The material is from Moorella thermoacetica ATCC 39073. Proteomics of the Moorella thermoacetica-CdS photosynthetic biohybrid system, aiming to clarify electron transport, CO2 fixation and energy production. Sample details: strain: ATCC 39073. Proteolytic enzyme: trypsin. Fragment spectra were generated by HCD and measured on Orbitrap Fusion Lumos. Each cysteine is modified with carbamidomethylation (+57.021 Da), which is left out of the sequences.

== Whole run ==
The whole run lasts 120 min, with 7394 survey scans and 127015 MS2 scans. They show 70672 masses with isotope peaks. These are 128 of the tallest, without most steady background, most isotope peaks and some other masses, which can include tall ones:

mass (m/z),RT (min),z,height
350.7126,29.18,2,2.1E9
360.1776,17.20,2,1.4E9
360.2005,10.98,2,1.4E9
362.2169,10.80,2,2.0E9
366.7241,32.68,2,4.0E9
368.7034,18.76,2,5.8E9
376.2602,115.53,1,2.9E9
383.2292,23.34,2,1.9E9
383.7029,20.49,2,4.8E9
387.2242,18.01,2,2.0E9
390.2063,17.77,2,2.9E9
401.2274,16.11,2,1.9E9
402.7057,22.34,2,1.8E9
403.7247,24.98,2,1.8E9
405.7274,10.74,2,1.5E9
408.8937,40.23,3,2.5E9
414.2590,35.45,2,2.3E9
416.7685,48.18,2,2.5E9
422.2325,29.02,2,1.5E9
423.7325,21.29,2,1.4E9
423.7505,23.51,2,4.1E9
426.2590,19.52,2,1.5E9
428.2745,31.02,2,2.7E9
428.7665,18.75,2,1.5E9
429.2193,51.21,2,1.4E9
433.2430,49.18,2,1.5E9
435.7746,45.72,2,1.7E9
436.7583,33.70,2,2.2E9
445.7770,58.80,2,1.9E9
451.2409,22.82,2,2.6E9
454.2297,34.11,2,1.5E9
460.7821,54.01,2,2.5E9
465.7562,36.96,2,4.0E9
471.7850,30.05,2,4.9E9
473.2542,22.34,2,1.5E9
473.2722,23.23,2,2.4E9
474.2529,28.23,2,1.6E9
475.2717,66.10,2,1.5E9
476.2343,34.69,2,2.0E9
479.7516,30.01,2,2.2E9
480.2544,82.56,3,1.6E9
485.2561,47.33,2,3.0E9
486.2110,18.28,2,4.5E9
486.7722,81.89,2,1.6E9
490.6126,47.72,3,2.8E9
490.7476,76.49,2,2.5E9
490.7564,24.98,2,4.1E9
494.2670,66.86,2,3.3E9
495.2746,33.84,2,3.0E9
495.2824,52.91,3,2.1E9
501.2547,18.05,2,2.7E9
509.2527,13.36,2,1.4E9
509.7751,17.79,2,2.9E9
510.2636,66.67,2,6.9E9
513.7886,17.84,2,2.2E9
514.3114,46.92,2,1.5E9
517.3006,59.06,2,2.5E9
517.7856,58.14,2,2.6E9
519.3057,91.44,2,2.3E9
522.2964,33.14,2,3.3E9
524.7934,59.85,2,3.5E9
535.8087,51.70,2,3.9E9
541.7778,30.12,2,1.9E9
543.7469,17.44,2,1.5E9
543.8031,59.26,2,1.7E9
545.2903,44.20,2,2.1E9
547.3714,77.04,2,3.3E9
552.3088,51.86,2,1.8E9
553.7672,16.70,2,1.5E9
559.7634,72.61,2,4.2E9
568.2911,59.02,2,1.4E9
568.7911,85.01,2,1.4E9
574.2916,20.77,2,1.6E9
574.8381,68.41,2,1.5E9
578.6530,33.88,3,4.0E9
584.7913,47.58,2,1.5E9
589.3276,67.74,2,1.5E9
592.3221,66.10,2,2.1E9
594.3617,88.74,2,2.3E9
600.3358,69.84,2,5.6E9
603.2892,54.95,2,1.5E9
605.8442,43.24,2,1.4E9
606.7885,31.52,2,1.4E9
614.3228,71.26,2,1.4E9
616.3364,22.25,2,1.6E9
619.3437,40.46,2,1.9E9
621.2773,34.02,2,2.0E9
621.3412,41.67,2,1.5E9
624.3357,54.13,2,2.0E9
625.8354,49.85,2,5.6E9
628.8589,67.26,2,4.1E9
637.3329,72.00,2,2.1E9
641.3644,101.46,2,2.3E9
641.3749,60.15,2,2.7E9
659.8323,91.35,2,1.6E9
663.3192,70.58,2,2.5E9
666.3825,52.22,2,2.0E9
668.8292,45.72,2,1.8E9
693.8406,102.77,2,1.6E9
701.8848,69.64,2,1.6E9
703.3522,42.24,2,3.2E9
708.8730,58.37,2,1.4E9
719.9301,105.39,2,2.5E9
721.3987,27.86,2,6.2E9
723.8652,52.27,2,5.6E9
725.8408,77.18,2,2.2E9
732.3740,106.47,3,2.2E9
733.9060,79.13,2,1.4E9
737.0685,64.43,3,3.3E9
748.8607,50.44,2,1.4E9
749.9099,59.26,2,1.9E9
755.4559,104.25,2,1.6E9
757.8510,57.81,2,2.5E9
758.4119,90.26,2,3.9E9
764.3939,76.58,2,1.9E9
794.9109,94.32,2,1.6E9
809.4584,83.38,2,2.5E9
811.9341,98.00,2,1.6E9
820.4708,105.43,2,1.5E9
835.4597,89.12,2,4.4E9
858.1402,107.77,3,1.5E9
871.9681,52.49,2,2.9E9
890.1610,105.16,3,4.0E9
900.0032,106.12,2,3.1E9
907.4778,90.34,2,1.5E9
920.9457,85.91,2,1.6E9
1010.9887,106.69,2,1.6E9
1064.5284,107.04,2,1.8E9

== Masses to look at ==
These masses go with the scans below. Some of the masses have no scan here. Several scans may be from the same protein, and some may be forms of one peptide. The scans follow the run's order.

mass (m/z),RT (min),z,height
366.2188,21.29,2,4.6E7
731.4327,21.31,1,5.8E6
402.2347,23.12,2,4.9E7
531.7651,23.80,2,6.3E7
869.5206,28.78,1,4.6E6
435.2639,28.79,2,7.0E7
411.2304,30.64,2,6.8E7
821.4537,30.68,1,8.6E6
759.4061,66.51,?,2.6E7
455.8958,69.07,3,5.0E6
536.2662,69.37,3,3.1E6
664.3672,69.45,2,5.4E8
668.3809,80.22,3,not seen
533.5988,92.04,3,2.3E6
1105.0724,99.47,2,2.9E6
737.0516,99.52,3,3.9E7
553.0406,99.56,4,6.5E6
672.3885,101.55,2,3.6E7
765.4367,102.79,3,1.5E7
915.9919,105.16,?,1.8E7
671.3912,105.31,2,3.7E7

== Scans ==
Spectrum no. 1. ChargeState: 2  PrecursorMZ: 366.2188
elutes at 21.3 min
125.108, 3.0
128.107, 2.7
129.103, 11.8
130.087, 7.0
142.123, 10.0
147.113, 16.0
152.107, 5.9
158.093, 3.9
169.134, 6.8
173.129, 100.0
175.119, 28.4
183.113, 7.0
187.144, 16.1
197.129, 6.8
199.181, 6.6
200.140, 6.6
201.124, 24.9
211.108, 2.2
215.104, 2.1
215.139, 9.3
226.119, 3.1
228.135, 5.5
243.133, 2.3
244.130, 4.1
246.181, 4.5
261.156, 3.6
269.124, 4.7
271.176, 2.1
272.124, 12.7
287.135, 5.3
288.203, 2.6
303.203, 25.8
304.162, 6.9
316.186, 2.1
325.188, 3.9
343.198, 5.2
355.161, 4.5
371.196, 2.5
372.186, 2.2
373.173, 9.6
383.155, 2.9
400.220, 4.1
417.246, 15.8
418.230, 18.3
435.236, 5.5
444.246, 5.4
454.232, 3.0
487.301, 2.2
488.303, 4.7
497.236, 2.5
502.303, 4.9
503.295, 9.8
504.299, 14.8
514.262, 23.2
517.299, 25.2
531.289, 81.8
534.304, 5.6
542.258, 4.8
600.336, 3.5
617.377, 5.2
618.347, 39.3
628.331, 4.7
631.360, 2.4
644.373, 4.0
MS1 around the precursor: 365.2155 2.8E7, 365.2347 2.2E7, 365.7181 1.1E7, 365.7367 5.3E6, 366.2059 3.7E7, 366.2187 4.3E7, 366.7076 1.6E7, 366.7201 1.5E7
Proposed peptides:
#1 LTVDGVK (0.99)
Annotated peaks: 618.35 is y6, 303.20 is y3, 517.30 is y5, 418.23 is y4, 187.14 is a2, 147.11 is y1, 272.12 is internal VDG, 129.10 is y1-H2O, 373.17 is internal TVDG, 215.14 is b2, 130.09 is y1-NH3, 197.13 is b2-H2O, 246.18 is y2, 400.22 is y4-H2O, 600.34 is y6-H2O

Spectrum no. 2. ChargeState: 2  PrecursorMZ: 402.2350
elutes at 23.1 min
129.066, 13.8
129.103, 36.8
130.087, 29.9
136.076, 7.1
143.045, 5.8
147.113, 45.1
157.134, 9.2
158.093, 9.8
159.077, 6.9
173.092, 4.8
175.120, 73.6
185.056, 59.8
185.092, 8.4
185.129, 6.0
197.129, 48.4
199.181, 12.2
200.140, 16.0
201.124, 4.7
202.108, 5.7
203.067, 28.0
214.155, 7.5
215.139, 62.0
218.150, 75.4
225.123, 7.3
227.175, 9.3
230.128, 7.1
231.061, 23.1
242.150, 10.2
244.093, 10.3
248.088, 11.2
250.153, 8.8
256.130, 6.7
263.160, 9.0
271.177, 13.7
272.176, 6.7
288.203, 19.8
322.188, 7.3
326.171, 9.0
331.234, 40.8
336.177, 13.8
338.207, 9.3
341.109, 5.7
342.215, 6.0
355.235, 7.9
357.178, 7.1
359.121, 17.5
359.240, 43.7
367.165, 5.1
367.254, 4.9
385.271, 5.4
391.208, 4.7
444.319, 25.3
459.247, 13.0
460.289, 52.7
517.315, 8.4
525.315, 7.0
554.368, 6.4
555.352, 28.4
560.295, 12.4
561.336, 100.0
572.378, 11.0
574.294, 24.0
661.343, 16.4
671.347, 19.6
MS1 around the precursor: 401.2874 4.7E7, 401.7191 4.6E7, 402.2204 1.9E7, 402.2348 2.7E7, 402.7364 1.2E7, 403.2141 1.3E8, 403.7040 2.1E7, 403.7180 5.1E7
Proposed peptides:
#1 EITTALR (0.65)
#2 ELTTAIR (0.35)
Mass alone cannot separate the I and L versions.
Annotated peaks for the first candidate: 561.34 is y5, 175.12 is y1, 215.14 is a2, 460.29 is y4, 359.24 is y3, 288.20 is y2, 271.18 is y2-NH3, 158.09 is y1-NH3, 326.17 is b3-H2O, 225.12 is b2-H2O, 342.22 is y3-NH3
Further peaks fit a co-eluting peptide: DDQLLAK (2+), giving 147.11 is y1, 218.15 is y2, 231.06 is b2, 331.23 is y3, 359.12 is b3, 444.32 is y4, 572.38 is y5

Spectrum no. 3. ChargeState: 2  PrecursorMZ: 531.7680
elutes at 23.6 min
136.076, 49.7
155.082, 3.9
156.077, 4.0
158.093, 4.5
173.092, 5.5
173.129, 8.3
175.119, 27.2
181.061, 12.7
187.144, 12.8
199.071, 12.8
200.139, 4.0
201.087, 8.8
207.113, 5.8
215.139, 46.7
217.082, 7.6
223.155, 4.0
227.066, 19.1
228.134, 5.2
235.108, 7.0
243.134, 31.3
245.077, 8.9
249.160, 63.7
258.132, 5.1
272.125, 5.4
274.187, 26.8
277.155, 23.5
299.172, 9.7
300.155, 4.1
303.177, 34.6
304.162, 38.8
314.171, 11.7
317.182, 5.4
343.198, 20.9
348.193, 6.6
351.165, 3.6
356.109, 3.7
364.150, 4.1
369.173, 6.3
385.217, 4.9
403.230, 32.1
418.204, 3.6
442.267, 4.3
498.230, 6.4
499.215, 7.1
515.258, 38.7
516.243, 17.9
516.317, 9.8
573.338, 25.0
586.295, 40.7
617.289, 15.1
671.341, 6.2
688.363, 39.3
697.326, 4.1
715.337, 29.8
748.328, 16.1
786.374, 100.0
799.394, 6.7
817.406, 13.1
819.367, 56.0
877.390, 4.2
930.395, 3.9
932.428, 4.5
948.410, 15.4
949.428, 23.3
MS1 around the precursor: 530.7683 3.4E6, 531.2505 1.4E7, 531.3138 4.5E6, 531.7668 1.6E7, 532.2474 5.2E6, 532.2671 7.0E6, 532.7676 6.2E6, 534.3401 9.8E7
Proposed peptides:
#1 LYAEAPDAGR (0.90)
Annotated peaks: 786.37 is y8, 249.16 is a2, 136.08 is imm(Y), 586.30 is y6, 515.26 is y5, 303.18 is y3, 715.34 is y7, 175.12 is y1, 277.16 is b2, 201.09 is internal AE, 235.11 is internal YA, 348.19 is b3, 498.23 is y5-NH3, 207.11 is internal YA-CO, 173.09 is internal AE-CO, 272.13 is internal AEA, 258.13 is y5++, 158.09 is y1-NH3, 697.33 is y7-H2O, 364.15 is internal YAE, 418.20 is y4
Further peaks fit a co-eluting peptide: EDEDGIEVR (2+), giving 245.08 is b2, 274.19 is y2, 403.23 is y3, 516.32 is y4, 573.34 is y5, 688.36 is y6, 817.41 is y7, 932.43 is y8

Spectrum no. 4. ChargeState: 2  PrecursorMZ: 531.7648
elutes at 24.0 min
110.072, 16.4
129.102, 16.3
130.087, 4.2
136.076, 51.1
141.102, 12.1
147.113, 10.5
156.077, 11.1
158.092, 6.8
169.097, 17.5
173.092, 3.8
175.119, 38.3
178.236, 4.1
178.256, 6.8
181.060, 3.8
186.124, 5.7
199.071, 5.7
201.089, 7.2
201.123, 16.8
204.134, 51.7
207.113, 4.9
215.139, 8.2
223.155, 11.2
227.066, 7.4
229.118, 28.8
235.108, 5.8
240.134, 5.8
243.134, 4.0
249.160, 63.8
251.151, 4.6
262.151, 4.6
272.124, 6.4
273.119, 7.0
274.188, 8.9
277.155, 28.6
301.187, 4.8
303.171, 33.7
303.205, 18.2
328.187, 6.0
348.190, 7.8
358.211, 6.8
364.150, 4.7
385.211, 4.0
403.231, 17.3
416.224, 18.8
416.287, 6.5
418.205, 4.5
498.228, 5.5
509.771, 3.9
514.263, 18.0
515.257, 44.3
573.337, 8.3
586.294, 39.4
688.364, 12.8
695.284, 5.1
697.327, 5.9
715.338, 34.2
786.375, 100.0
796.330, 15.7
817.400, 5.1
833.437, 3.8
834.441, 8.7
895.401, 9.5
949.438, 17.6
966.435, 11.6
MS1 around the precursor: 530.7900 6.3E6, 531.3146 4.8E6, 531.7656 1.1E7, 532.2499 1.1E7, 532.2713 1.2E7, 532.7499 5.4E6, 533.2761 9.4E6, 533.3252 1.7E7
The same precursor as scan 3 and at about the same time. Shared peaks include scan 3's b2, b3, y1, y4, y5, y6, y7 and y8.
Proposed peptides:
#1 LYAEAPDAGR (0.99)
Annotated peaks: 786.38 is y8, 249.16 is a2, 136.08 is imm(Y), 515.26 is y5, 586.29 is y6, 175.12 is y1, 715.34 is y7, 277.16 is b2, 949.44 is y9, 169.10 is internal AP, 141.10 is internal AP-CO, 348.19 is b3, 201.09 is internal AE, 158.09 is y1-NH3, 272.12 is internal AEA, 697.33 is y7-H2O, 235.11 is internal YA, 498.23 is y5-NH3, 207.11 is internal YA-CO, 364.15 is internal YAE, 418.21 is y4, 173.09 is internal AE-CO
Further peaks fit a co-eluting peptide: EDEDGIEVR (2+), giving 274.19 is y2, 403.23 is y3, 573.34 is y5, 688.36 is y6, 817.40 is y7

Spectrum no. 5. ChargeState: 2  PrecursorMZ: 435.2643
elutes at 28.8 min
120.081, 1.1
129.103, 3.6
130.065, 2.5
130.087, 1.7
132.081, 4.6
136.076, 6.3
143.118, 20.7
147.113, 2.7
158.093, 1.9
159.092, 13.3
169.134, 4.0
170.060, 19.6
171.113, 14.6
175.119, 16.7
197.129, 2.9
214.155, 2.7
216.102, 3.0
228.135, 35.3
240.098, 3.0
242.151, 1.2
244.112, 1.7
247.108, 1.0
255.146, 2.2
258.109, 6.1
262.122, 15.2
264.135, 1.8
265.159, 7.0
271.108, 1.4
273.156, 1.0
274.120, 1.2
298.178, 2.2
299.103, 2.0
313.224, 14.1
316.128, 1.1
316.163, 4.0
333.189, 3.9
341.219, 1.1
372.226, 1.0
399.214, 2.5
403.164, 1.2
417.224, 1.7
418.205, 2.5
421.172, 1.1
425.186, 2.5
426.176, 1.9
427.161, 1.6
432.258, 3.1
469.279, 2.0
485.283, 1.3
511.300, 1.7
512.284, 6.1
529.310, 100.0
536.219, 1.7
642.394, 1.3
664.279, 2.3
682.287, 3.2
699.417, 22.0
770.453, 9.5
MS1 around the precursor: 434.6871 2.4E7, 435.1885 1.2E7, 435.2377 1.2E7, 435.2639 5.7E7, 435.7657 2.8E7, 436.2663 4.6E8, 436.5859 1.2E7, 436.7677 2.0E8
Proposed peptides:
#1 VAGIPVTGR (0.99)
Annotated peaks: 529.31 is y5, 228.14 is b3, 699.42 is y7, 143.12 is a2, 175.12 is y1, 171.11 is b2, 313.22 is a4, 770.45 is y8, 265.16 is y5++, 512.28 is y5-NH3, 169.13 is internal PV-CO, 316.16 is y3-NH3, 333.19 is y3, 432.26 is y4, 197.13 is internal PV, 298.18 is internal PVT, 158.09 is y1-NH3, 511.30 is y5-H2O, 642.39 is y6, 242.15 is internal AGI, 341.22 is b4

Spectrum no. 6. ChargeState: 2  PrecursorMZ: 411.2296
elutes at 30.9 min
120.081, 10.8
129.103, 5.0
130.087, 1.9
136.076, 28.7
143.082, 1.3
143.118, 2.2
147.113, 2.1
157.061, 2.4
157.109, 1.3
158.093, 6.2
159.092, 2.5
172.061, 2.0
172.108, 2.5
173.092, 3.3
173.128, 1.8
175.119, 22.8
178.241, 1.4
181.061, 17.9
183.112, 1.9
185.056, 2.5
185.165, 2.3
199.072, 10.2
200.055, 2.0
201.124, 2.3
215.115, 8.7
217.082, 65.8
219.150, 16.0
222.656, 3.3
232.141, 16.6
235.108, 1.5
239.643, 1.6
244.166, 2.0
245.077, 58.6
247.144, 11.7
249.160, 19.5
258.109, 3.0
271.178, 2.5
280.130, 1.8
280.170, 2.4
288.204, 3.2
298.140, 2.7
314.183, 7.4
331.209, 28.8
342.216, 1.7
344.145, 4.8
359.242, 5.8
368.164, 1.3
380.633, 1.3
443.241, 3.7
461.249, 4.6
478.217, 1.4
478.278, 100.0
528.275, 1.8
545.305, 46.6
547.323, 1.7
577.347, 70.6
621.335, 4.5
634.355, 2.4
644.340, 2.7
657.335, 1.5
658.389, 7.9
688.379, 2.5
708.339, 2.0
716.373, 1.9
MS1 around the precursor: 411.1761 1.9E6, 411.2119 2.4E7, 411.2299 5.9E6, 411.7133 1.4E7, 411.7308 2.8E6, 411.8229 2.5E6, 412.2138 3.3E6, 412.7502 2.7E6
Proposed peptides:
#1 YIGEALR (0.98)
Annotated peaks: 545.31 is y5, 136.08 is imm(Y), 175.12 is y1, 249.16 is a2, 658.39 is y6, 158.09 is y1-NH3, 359.24 is y3, 288.20 is y2, 258.11 is internal GEA, 271.18 is y2-NH3, 528.28 is y5-NH3, 342.22 is y3-NH3, 157.11 is y1-H2O
Further peaks fit a co-eluting peptide: DEVFVGR (2+), giving 232.14 is y2, 245.08 is b2, 331.21 is y3, 344.15 is b3, 478.28 is y4, 577.35 is y5

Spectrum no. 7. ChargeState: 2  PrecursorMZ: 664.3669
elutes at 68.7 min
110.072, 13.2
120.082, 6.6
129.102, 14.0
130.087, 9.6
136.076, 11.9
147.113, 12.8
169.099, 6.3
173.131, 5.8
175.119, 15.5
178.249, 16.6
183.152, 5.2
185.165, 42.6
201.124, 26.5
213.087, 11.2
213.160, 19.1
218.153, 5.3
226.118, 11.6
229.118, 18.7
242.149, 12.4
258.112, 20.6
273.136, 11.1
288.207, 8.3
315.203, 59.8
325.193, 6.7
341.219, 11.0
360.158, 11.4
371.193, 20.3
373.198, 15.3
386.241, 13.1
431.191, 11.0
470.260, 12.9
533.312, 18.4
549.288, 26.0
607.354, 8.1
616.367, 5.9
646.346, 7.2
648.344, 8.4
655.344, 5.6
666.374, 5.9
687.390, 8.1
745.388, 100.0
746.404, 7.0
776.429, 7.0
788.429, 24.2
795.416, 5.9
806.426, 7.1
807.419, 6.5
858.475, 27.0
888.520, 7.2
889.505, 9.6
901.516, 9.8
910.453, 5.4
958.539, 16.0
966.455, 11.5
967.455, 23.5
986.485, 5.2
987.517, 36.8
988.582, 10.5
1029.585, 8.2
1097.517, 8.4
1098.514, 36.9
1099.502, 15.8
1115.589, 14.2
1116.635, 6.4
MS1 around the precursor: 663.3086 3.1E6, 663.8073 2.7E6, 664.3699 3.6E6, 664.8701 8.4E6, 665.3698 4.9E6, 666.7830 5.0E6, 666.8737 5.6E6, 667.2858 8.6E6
Proposed peptides:
#1 VLQELPDFAPAK (0.99)
Annotated peaks: 745.39 is y7, 315.20 is y3, 185.17 is a2, 987.52 is y9, 858.48 is y8, 201.12 is y2-NH3, 549.29 is y10-H2O++, 371.19 is internal LQE, 213.16 is b2, 533.31 is y5, 373.20 is y7++, 1115.59 is y10, 129.10 is y1-H2O, 386.24 is y4, 470.26 is b4, 147.11 is y1, 242.15 is internal LQ, 360.16 is internal PDF, 213.09 is internal PD, 431.19 is internal PDFA, 341.22 is b3, 130.09 is y1-NH3, 648.34 is y6, 120.08 is imm(F), 169.10 is internal AP, 218.15 is y2

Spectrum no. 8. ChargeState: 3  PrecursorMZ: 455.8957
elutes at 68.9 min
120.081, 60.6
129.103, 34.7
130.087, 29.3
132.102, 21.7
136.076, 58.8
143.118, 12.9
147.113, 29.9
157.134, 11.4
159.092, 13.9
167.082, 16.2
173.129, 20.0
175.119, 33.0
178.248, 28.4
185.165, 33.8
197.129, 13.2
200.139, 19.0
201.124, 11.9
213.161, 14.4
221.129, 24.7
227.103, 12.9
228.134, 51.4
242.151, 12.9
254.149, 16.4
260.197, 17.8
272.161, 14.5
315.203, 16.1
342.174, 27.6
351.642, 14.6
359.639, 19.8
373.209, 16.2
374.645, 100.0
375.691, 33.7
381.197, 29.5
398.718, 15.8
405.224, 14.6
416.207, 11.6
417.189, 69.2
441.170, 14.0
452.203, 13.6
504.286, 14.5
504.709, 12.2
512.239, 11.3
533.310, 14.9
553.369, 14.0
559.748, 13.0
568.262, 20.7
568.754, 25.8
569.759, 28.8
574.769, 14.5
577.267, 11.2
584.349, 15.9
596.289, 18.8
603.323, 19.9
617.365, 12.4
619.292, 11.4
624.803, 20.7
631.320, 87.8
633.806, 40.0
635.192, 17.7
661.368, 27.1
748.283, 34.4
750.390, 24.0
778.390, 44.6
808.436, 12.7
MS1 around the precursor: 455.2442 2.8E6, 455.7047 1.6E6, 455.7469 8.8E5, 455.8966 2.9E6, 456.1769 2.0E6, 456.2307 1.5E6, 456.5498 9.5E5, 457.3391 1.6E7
Proposed peptides:
#1 VLQELPDFAPAK with a calcium ion in place of two protons (+37.947 Da); the site is not settled (0.40)
Annotated peaks: 120.08 is imm(F), 633.81 is y11++, 129.10 is y1-H2O, 185.17 is a2, 147.11 is y1, 130.09 is y1-NH3, 568.75 is y10-NH3++, 568.26 is y10-H2O++, 624.80 is y11-H2O++, 200.14 is y2-H2O, 315.20 is y3, 533.31 is y5, 213.16 is b2, 201.12 is y2-NH3, 577.27 is y10++

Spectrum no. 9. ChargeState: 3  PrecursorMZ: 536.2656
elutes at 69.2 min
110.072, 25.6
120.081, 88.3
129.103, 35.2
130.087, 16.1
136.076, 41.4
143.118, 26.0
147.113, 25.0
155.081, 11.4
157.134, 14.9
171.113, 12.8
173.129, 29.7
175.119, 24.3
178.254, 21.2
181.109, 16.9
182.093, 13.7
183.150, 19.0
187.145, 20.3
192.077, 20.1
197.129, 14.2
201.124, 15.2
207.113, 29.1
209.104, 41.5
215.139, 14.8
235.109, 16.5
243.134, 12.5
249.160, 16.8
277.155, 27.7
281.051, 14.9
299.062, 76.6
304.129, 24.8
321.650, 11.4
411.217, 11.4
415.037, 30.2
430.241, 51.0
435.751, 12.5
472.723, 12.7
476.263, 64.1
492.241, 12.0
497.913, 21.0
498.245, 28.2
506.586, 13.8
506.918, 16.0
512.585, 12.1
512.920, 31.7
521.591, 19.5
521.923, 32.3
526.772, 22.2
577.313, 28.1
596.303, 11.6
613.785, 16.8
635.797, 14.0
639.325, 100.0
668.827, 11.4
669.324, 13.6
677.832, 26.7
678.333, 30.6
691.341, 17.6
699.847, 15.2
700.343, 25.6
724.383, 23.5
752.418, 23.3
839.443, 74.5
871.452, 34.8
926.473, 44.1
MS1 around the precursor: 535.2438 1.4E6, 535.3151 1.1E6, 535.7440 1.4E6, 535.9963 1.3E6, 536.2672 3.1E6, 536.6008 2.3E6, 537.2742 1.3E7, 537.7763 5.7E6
Proposed peptides: unidentified

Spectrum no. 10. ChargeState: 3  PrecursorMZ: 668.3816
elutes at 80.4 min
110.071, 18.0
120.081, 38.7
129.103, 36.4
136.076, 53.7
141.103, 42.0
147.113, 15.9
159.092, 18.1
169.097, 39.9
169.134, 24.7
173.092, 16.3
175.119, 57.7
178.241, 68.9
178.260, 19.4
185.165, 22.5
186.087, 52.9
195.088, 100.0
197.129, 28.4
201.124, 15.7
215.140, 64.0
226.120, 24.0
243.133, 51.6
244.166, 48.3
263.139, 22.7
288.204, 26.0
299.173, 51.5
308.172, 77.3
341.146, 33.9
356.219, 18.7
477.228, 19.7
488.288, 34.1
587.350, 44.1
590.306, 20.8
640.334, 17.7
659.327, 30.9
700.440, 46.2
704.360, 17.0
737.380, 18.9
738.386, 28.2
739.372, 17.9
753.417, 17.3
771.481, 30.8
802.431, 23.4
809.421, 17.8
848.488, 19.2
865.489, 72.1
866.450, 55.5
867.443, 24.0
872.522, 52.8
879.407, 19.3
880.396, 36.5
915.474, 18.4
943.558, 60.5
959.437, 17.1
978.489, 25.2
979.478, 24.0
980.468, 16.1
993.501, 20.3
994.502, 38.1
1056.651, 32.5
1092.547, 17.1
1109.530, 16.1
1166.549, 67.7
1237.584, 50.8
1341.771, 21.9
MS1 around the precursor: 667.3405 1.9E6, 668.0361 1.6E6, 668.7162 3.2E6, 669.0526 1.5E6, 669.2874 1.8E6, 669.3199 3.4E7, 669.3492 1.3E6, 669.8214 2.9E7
Proposed peptides:
#1 GHIPEKDGILATALVAELR (0.99)
Annotated peaks: 195.09 is b2, 308.17 is b3, 943.56 is y9, 175.12 is y1, 872.52 is y8, 700.44 is y6, 587.35 is y5, 488.29 is y4, 1056.65 is y10, 771.48 is y7, 288.20 is y2, 1341.77 is y13, 848.49 is y16++, 110.07 is imm(H), 640.33 is internal PEKDGI

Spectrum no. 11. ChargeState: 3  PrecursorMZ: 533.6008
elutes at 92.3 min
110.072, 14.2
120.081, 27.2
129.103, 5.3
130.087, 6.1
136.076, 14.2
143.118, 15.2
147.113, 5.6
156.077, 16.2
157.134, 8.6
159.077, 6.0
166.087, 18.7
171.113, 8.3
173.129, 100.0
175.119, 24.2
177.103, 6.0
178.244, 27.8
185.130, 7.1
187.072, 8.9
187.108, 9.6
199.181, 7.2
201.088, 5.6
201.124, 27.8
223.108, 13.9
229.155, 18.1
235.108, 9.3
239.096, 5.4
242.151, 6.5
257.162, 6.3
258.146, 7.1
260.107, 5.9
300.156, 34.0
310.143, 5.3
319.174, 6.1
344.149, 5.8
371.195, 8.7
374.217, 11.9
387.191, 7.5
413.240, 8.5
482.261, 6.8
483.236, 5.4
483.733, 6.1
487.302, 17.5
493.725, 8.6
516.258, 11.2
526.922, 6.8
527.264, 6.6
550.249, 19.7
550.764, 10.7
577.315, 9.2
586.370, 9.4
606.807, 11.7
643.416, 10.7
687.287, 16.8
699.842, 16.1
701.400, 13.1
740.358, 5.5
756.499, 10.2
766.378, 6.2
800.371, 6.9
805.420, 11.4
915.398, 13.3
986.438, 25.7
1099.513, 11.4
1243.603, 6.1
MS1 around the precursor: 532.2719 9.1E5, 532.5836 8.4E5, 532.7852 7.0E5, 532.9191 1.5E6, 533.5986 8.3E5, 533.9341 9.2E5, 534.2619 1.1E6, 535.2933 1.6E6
Proposed peptides:
#1 SLGEILADLHSSYGH (0.99)
Annotated peaks: 173.13 is a2, 300.16 is internal LGE, 201.12 is b2, 986.44 is y9, 687.29 is y6, 156.08 is y1, 699.84 is y13++, 110.07 is imm(H), 136.08 is imm(Y), 915.40 is y8, 606.81 is y11++, 1099.51 is y10, 493.73 is y9++, 413.24 is internal LGEI, 387.19 is b4, 258.15 is b3, 800.37 is y7, 482.26 is b5-H2O, 344.15 is y6++

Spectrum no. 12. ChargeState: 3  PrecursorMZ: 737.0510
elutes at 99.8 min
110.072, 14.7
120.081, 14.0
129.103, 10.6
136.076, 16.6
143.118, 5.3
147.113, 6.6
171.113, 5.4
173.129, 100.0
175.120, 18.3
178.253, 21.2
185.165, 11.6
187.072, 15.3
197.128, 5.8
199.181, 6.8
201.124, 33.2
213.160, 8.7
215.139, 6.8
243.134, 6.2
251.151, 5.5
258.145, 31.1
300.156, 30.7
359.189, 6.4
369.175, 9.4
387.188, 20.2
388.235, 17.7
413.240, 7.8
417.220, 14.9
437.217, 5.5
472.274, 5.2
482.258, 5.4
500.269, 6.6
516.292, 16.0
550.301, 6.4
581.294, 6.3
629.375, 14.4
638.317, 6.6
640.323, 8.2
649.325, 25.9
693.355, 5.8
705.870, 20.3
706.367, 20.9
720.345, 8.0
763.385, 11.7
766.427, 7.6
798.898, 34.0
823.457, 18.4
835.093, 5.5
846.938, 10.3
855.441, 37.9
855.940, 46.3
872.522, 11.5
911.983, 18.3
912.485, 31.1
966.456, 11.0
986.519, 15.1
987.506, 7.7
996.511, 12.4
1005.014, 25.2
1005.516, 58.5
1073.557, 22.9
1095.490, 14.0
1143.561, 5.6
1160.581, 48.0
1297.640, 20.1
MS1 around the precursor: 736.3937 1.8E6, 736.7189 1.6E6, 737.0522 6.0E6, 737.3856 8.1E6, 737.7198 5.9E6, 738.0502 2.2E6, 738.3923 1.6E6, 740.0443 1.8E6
Compared with scan 11, the neutral mass is about 610.35 Da heavier. Recurring here: scan 11's b2, b3 and b4. Shifted by that mass, divided by the ion's charge: scan 11's y1 to 766.43 (y6 here), y6 to 1297.64 (y11 here), y6++ to 649.33 (y11++ here), y9++ to 798.90 (y14++ here), y11++ to 911.98 (y16++ here).
Proposed peptides:
#1 SLGEILADLHSSYGHLVNQR (0.99)
Annotated peaks: 173.13 is a2, 1005.52 is y18++ isotope, 1160.58 is y10, 855.94 is y15++ isotope, 855.44 is y15++, 798.90 is y14++, 201.12 is b2, 912.49 is y16++ isotope, 258.15 is b3, 300.16 is internal LGE, 649.33 is y11++, 1005.01 is y18++, 1073.56 is y9, 706.37 is y12++ isotope, 705.87 is y12++, 387.19 is b4, 1297.64 is y11, 823.46 is y7, 911.98 is y16++, 175.12 is y1, 136.08 is imm(Y), 516.29 is y4, 187.07 is internal GE, 986.52 is y8, 417.22 is y3, 110.07 is imm(H), 629.38 is y5, 996.51 is y18-NH3++, 763.39 is y13++, 185.17 is internal LV-CO, 846.94 is y15-NH3++, 369.18 is b4-H2O, 213.16 is internal LV, 640.32 is y11-H2O++, 413.24 is internal LGEI, 766.43 is y6, 215.14 is internal EI-CO, 500.27 is b5, 243.13 is internal EI, 1143.56 is y10-NH3, 251.15 is internal LH, 437.22 is internal ADLH, 482.26 is b5-H2O, 171.11 is internal LG, 143.12 is internal LG-CO, 472.27 is a5

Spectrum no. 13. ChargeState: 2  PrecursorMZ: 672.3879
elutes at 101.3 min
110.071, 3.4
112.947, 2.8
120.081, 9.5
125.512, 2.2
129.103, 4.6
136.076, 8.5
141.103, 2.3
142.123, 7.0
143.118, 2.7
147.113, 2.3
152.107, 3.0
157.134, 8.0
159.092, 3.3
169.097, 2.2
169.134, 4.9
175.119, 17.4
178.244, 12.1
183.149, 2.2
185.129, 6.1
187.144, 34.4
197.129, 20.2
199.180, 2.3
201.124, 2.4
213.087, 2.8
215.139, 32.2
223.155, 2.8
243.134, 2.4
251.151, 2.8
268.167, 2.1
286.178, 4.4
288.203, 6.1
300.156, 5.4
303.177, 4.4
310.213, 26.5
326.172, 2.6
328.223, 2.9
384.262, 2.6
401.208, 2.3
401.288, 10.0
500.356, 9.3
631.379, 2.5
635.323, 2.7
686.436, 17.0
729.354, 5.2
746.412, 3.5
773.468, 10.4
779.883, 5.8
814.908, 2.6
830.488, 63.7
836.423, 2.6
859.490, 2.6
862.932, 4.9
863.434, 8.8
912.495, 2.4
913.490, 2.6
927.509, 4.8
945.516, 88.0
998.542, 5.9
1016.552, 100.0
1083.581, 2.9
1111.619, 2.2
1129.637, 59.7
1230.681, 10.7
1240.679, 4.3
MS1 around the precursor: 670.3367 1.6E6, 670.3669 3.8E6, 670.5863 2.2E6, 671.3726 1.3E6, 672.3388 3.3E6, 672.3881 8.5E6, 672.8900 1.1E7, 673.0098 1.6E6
Proposed peptides:
#1 LTLADGSWVLLR (0.99)
Annotated peaks: 1016.55 is y9, 945.52 is y8, 830.49 is y7, 1129.64 is y10, 187.14 is a2, 215.14 is b2, 310.21 is b3-H2O, 197.13 is b2-H2O, 175.12 is y1, 686.44 is y5, 1230.68 is y11, 773.47 is y6, 401.29 is y3, 500.36 is y4, 157.13 is internal LA-CO, 185.13 is internal LA, 288.20 is y2, 998.54 is y9-H2O, 300.16 is internal LAD, 927.51 is y8-H2O, 286.18 is internal TLA, 159.09 is imm(W), 328.22 is b3, 384.26 is y3-NH3, 1111.62 is y10-H2O, 268.17 is internal TLA-H2O

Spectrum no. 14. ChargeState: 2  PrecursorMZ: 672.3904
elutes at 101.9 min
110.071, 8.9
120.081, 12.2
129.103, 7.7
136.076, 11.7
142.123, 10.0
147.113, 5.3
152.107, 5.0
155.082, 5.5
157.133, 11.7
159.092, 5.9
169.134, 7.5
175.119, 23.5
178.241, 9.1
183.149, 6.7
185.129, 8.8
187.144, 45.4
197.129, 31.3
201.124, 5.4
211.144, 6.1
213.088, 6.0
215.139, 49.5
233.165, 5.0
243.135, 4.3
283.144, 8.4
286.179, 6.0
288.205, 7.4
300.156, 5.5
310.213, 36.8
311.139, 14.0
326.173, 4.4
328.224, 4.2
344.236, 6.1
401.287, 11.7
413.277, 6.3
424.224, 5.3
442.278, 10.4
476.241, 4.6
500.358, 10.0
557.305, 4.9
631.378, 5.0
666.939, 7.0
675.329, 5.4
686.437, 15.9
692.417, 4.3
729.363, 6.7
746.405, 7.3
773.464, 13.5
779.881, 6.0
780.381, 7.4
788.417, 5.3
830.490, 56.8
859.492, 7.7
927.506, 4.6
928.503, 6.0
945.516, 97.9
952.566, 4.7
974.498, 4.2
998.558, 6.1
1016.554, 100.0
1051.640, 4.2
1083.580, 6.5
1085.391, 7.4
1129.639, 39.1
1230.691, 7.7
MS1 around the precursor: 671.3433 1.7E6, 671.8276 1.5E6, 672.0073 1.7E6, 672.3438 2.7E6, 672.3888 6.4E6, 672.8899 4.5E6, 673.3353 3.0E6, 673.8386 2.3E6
Same precursor as scan 13. Recurring here: scan 13's y4, y5, y6, y7, y8, y9, y10 and y11.
Proposed peptides:
#1 LTLADGSWVLLR (0.99)
Annotated peaks: 1016.55 is y9, 945.52 is y8, 830.49 is y7, 215.14 is b2, 187.14 is a2, 1129.64 is y10, 310.21 is b3-H2O, 197.13 is b2-H2O, 175.12 is y1, 686.44 is y5, 773.46 is y6, 401.29 is y3, 157.13 is internal LA-CO, 500.36 is y4, 185.13 is internal LA, 1230.69 is y11, 288.21 is y2, 286.18 is internal TLA, 159.09 is imm(W), 300.16 is internal LAD, 927.51 is y8-H2O, 328.22 is b3

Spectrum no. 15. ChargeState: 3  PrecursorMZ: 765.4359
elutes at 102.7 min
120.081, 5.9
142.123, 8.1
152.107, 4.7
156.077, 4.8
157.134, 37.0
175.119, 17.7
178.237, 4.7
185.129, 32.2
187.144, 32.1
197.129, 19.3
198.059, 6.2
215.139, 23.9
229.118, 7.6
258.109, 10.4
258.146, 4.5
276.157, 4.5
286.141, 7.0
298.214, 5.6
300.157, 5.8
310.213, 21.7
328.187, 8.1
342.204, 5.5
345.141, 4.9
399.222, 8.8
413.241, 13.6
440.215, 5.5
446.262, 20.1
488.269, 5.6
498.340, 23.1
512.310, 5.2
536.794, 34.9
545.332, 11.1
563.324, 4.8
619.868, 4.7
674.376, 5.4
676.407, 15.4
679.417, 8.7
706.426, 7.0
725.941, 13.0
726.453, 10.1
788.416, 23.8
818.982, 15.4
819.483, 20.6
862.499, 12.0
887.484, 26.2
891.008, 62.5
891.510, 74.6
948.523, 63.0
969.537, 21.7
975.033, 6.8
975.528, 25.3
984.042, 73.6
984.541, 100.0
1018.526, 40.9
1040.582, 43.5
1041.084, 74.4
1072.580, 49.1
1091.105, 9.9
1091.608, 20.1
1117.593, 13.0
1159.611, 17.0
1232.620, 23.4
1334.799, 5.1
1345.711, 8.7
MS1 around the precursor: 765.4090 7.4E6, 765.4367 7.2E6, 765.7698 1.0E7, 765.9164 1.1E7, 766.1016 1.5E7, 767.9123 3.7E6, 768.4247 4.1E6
Proposed peptides:
#1 LTLADGSWVLLRPSGTEPLLR (0.99)
Annotated peaks: 984.54 is y18++ isotope, 891.51 is y16++ isotope, 1041.08 is y19++ isotope, 984.04 is y18++, 948.52 is y17++, 891.01 is y16++, 1040.58 is y19++, 187.14 is a2, 975.53 is y18-NH3++, 215.14 is b2, 498.34 is y4, 310.21 is b3-H2O, 969.54 is y9, 819.48 is y14++ isotope, 1091.61 is y20++ isotope, 197.13 is b2-H2O, 175.12 is y1, 818.98 is y14++, 676.41 is y12++, 725.94 is y13++, 862.50 is y15++, 1091.11 is y20++, 975.03 is y18-H2O++, 300.16 is internal LAD, 563.32 is y10++, 619.87 is y11++
Further peaks fit a co-eluting peptide: ALLDVMVNEVGLEK (2+), giving 185.13 is b2, 276.16 is y2, 298.21 is b3, 413.24 is b4, 446.26 is y4, 512.31 is b5, 545.33 is y5, 674.38 is y6, 788.42 is y7, 887.48 is y8, 1018.53 is y9, 1117.59 is y10, 1232.62 is y11, 1345.71 is y12

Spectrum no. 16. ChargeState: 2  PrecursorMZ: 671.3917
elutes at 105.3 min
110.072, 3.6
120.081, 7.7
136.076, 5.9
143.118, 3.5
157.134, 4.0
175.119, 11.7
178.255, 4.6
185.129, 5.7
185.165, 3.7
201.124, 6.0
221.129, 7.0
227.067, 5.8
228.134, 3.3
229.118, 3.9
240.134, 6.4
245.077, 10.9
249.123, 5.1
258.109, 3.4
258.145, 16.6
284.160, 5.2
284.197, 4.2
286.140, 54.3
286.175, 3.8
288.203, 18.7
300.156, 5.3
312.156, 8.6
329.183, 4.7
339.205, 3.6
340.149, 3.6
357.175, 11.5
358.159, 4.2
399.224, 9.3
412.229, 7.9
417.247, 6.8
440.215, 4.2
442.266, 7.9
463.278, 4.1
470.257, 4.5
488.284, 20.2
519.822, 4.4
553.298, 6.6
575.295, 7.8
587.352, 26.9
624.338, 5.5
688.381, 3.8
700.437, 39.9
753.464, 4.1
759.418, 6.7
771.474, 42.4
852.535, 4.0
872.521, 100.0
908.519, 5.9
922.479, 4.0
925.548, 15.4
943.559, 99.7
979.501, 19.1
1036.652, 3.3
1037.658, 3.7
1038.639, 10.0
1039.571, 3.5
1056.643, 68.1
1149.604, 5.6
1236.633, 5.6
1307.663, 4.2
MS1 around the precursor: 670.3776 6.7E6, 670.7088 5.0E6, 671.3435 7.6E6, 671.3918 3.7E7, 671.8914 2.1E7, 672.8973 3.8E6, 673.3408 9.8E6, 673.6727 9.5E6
Against scan 10, this peptide measures about 661.35 Da lighter. The peaks in common include that scan's y2, y4, y5, y6, y7, y8, y9 and y10.
Proposed peptides:
#1 DGILATALVAELR (0.99)
Annotated peaks: 872.52 is y8, 943.56 is y9, 1056.64 is y10, 286.14 is b3, 771.47 is y7, 700.44 is y6, 587.35 is y5, 488.28 is y4, 288.20 is y2, 258.15 is a3, 175.12 is y1, 1038.64 is y10-H2O, 399.22 is b4, 442.27 is a5, 417.25 is y3, 553.30 is b6-H2O, 185.13 is internal LA, 624.34 is b7-H2O, 300.16 is internal VAE, 470.26 is b5, 519.82 is y10-H2O++, 284.20 is internal GIL, 753.46 is y7-H2O, 463.28 is y9-H2O++, 157.13 is internal LA-CO, 286.18 is internal LAT
Further peaks fit a co-eluting peptide: EDIVTFASGIGYAIYHQK (3+), giving 245.08 is b2, 358.16 is b3, 412.23 is y3, 575.30 is y4, 688.38 is y5, 759.42 is y6, 922.48 is y7, 979.50 is y8, 1149.60 is y10, 1236.63 is y11

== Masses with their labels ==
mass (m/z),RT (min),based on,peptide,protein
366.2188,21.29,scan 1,LTVDGVK,Phosphoglucomutase (Q2RLY3)
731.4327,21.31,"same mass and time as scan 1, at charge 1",LTVDGVK,Phosphoglucomutase (Q2RLY3)
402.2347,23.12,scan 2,EITTALR (I or L uncertain),Phosphoglucomutase (Q2RLY3)
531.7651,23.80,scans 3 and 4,LYAEAPDAGR,Phosphoglucomutase (Q2RLY3)
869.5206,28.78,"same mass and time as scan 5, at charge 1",VAGIPVTGR,Phosphoglucomutase (Q2RLY3)
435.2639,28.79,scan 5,VAGIPVTGR,Phosphoglucomutase (Q2RLY3)
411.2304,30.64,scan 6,YIGEALR,Phosphoglucomutase (Q2RLY3)
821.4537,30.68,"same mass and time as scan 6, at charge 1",YIGEALR,Phosphoglucomutase (Q2RLY3)
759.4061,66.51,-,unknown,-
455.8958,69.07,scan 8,VLQELPDFAPAK with a calcium ion in place of two protons (+37.947 Da) (unlocalised) (only a guess),"Phosphoglucomutase (Q2RLY3), if the peptide is right"
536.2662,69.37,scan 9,unknown,-
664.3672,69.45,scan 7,VLQELPDFAPAK,Phosphoglucomutase (Q2RLY3)
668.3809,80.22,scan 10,GHIPEKDGILATALVAELR,Phosphoglucomutase (Q2RLY3)
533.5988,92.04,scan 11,SLGEILADLHSSYGH,Phosphoglucomutase (Q2RLY3)
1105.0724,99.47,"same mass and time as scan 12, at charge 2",SLGEILADLHSSYGHLVNQR,Phosphoglucomutase (Q2RLY3)
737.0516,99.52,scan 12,SLGEILADLHSSYGHLVNQR,Phosphoglucomutase (Q2RLY3)
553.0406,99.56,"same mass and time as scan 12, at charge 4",SLGEILADLHSSYGHLVNQR,Phosphoglucomutase (Q2RLY3)
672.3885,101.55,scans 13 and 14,LTLADGSWVLLR,Phosphoglucomutase (Q2RLY3)
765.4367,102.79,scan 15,LTLADGSWVLLRPSGTEPLLR,Phosphoglucomutase (Q2RLY3)
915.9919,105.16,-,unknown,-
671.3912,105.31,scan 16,DGILATALVAELR,Phosphoglucomutase (Q2RLY3)

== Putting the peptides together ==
- Scans 1, 2, 3, 4, 5, 6, 7, 10, 11, 12, 13, 14, 15 and 16: 12 peptides of Phosphoglucomutase (Moth_0221, Q2RLY3). These scans cover residues 319-325, 343-361, 367-386, 399-457 and 464-470 of its 471 residues. Scan 8 may belong here too.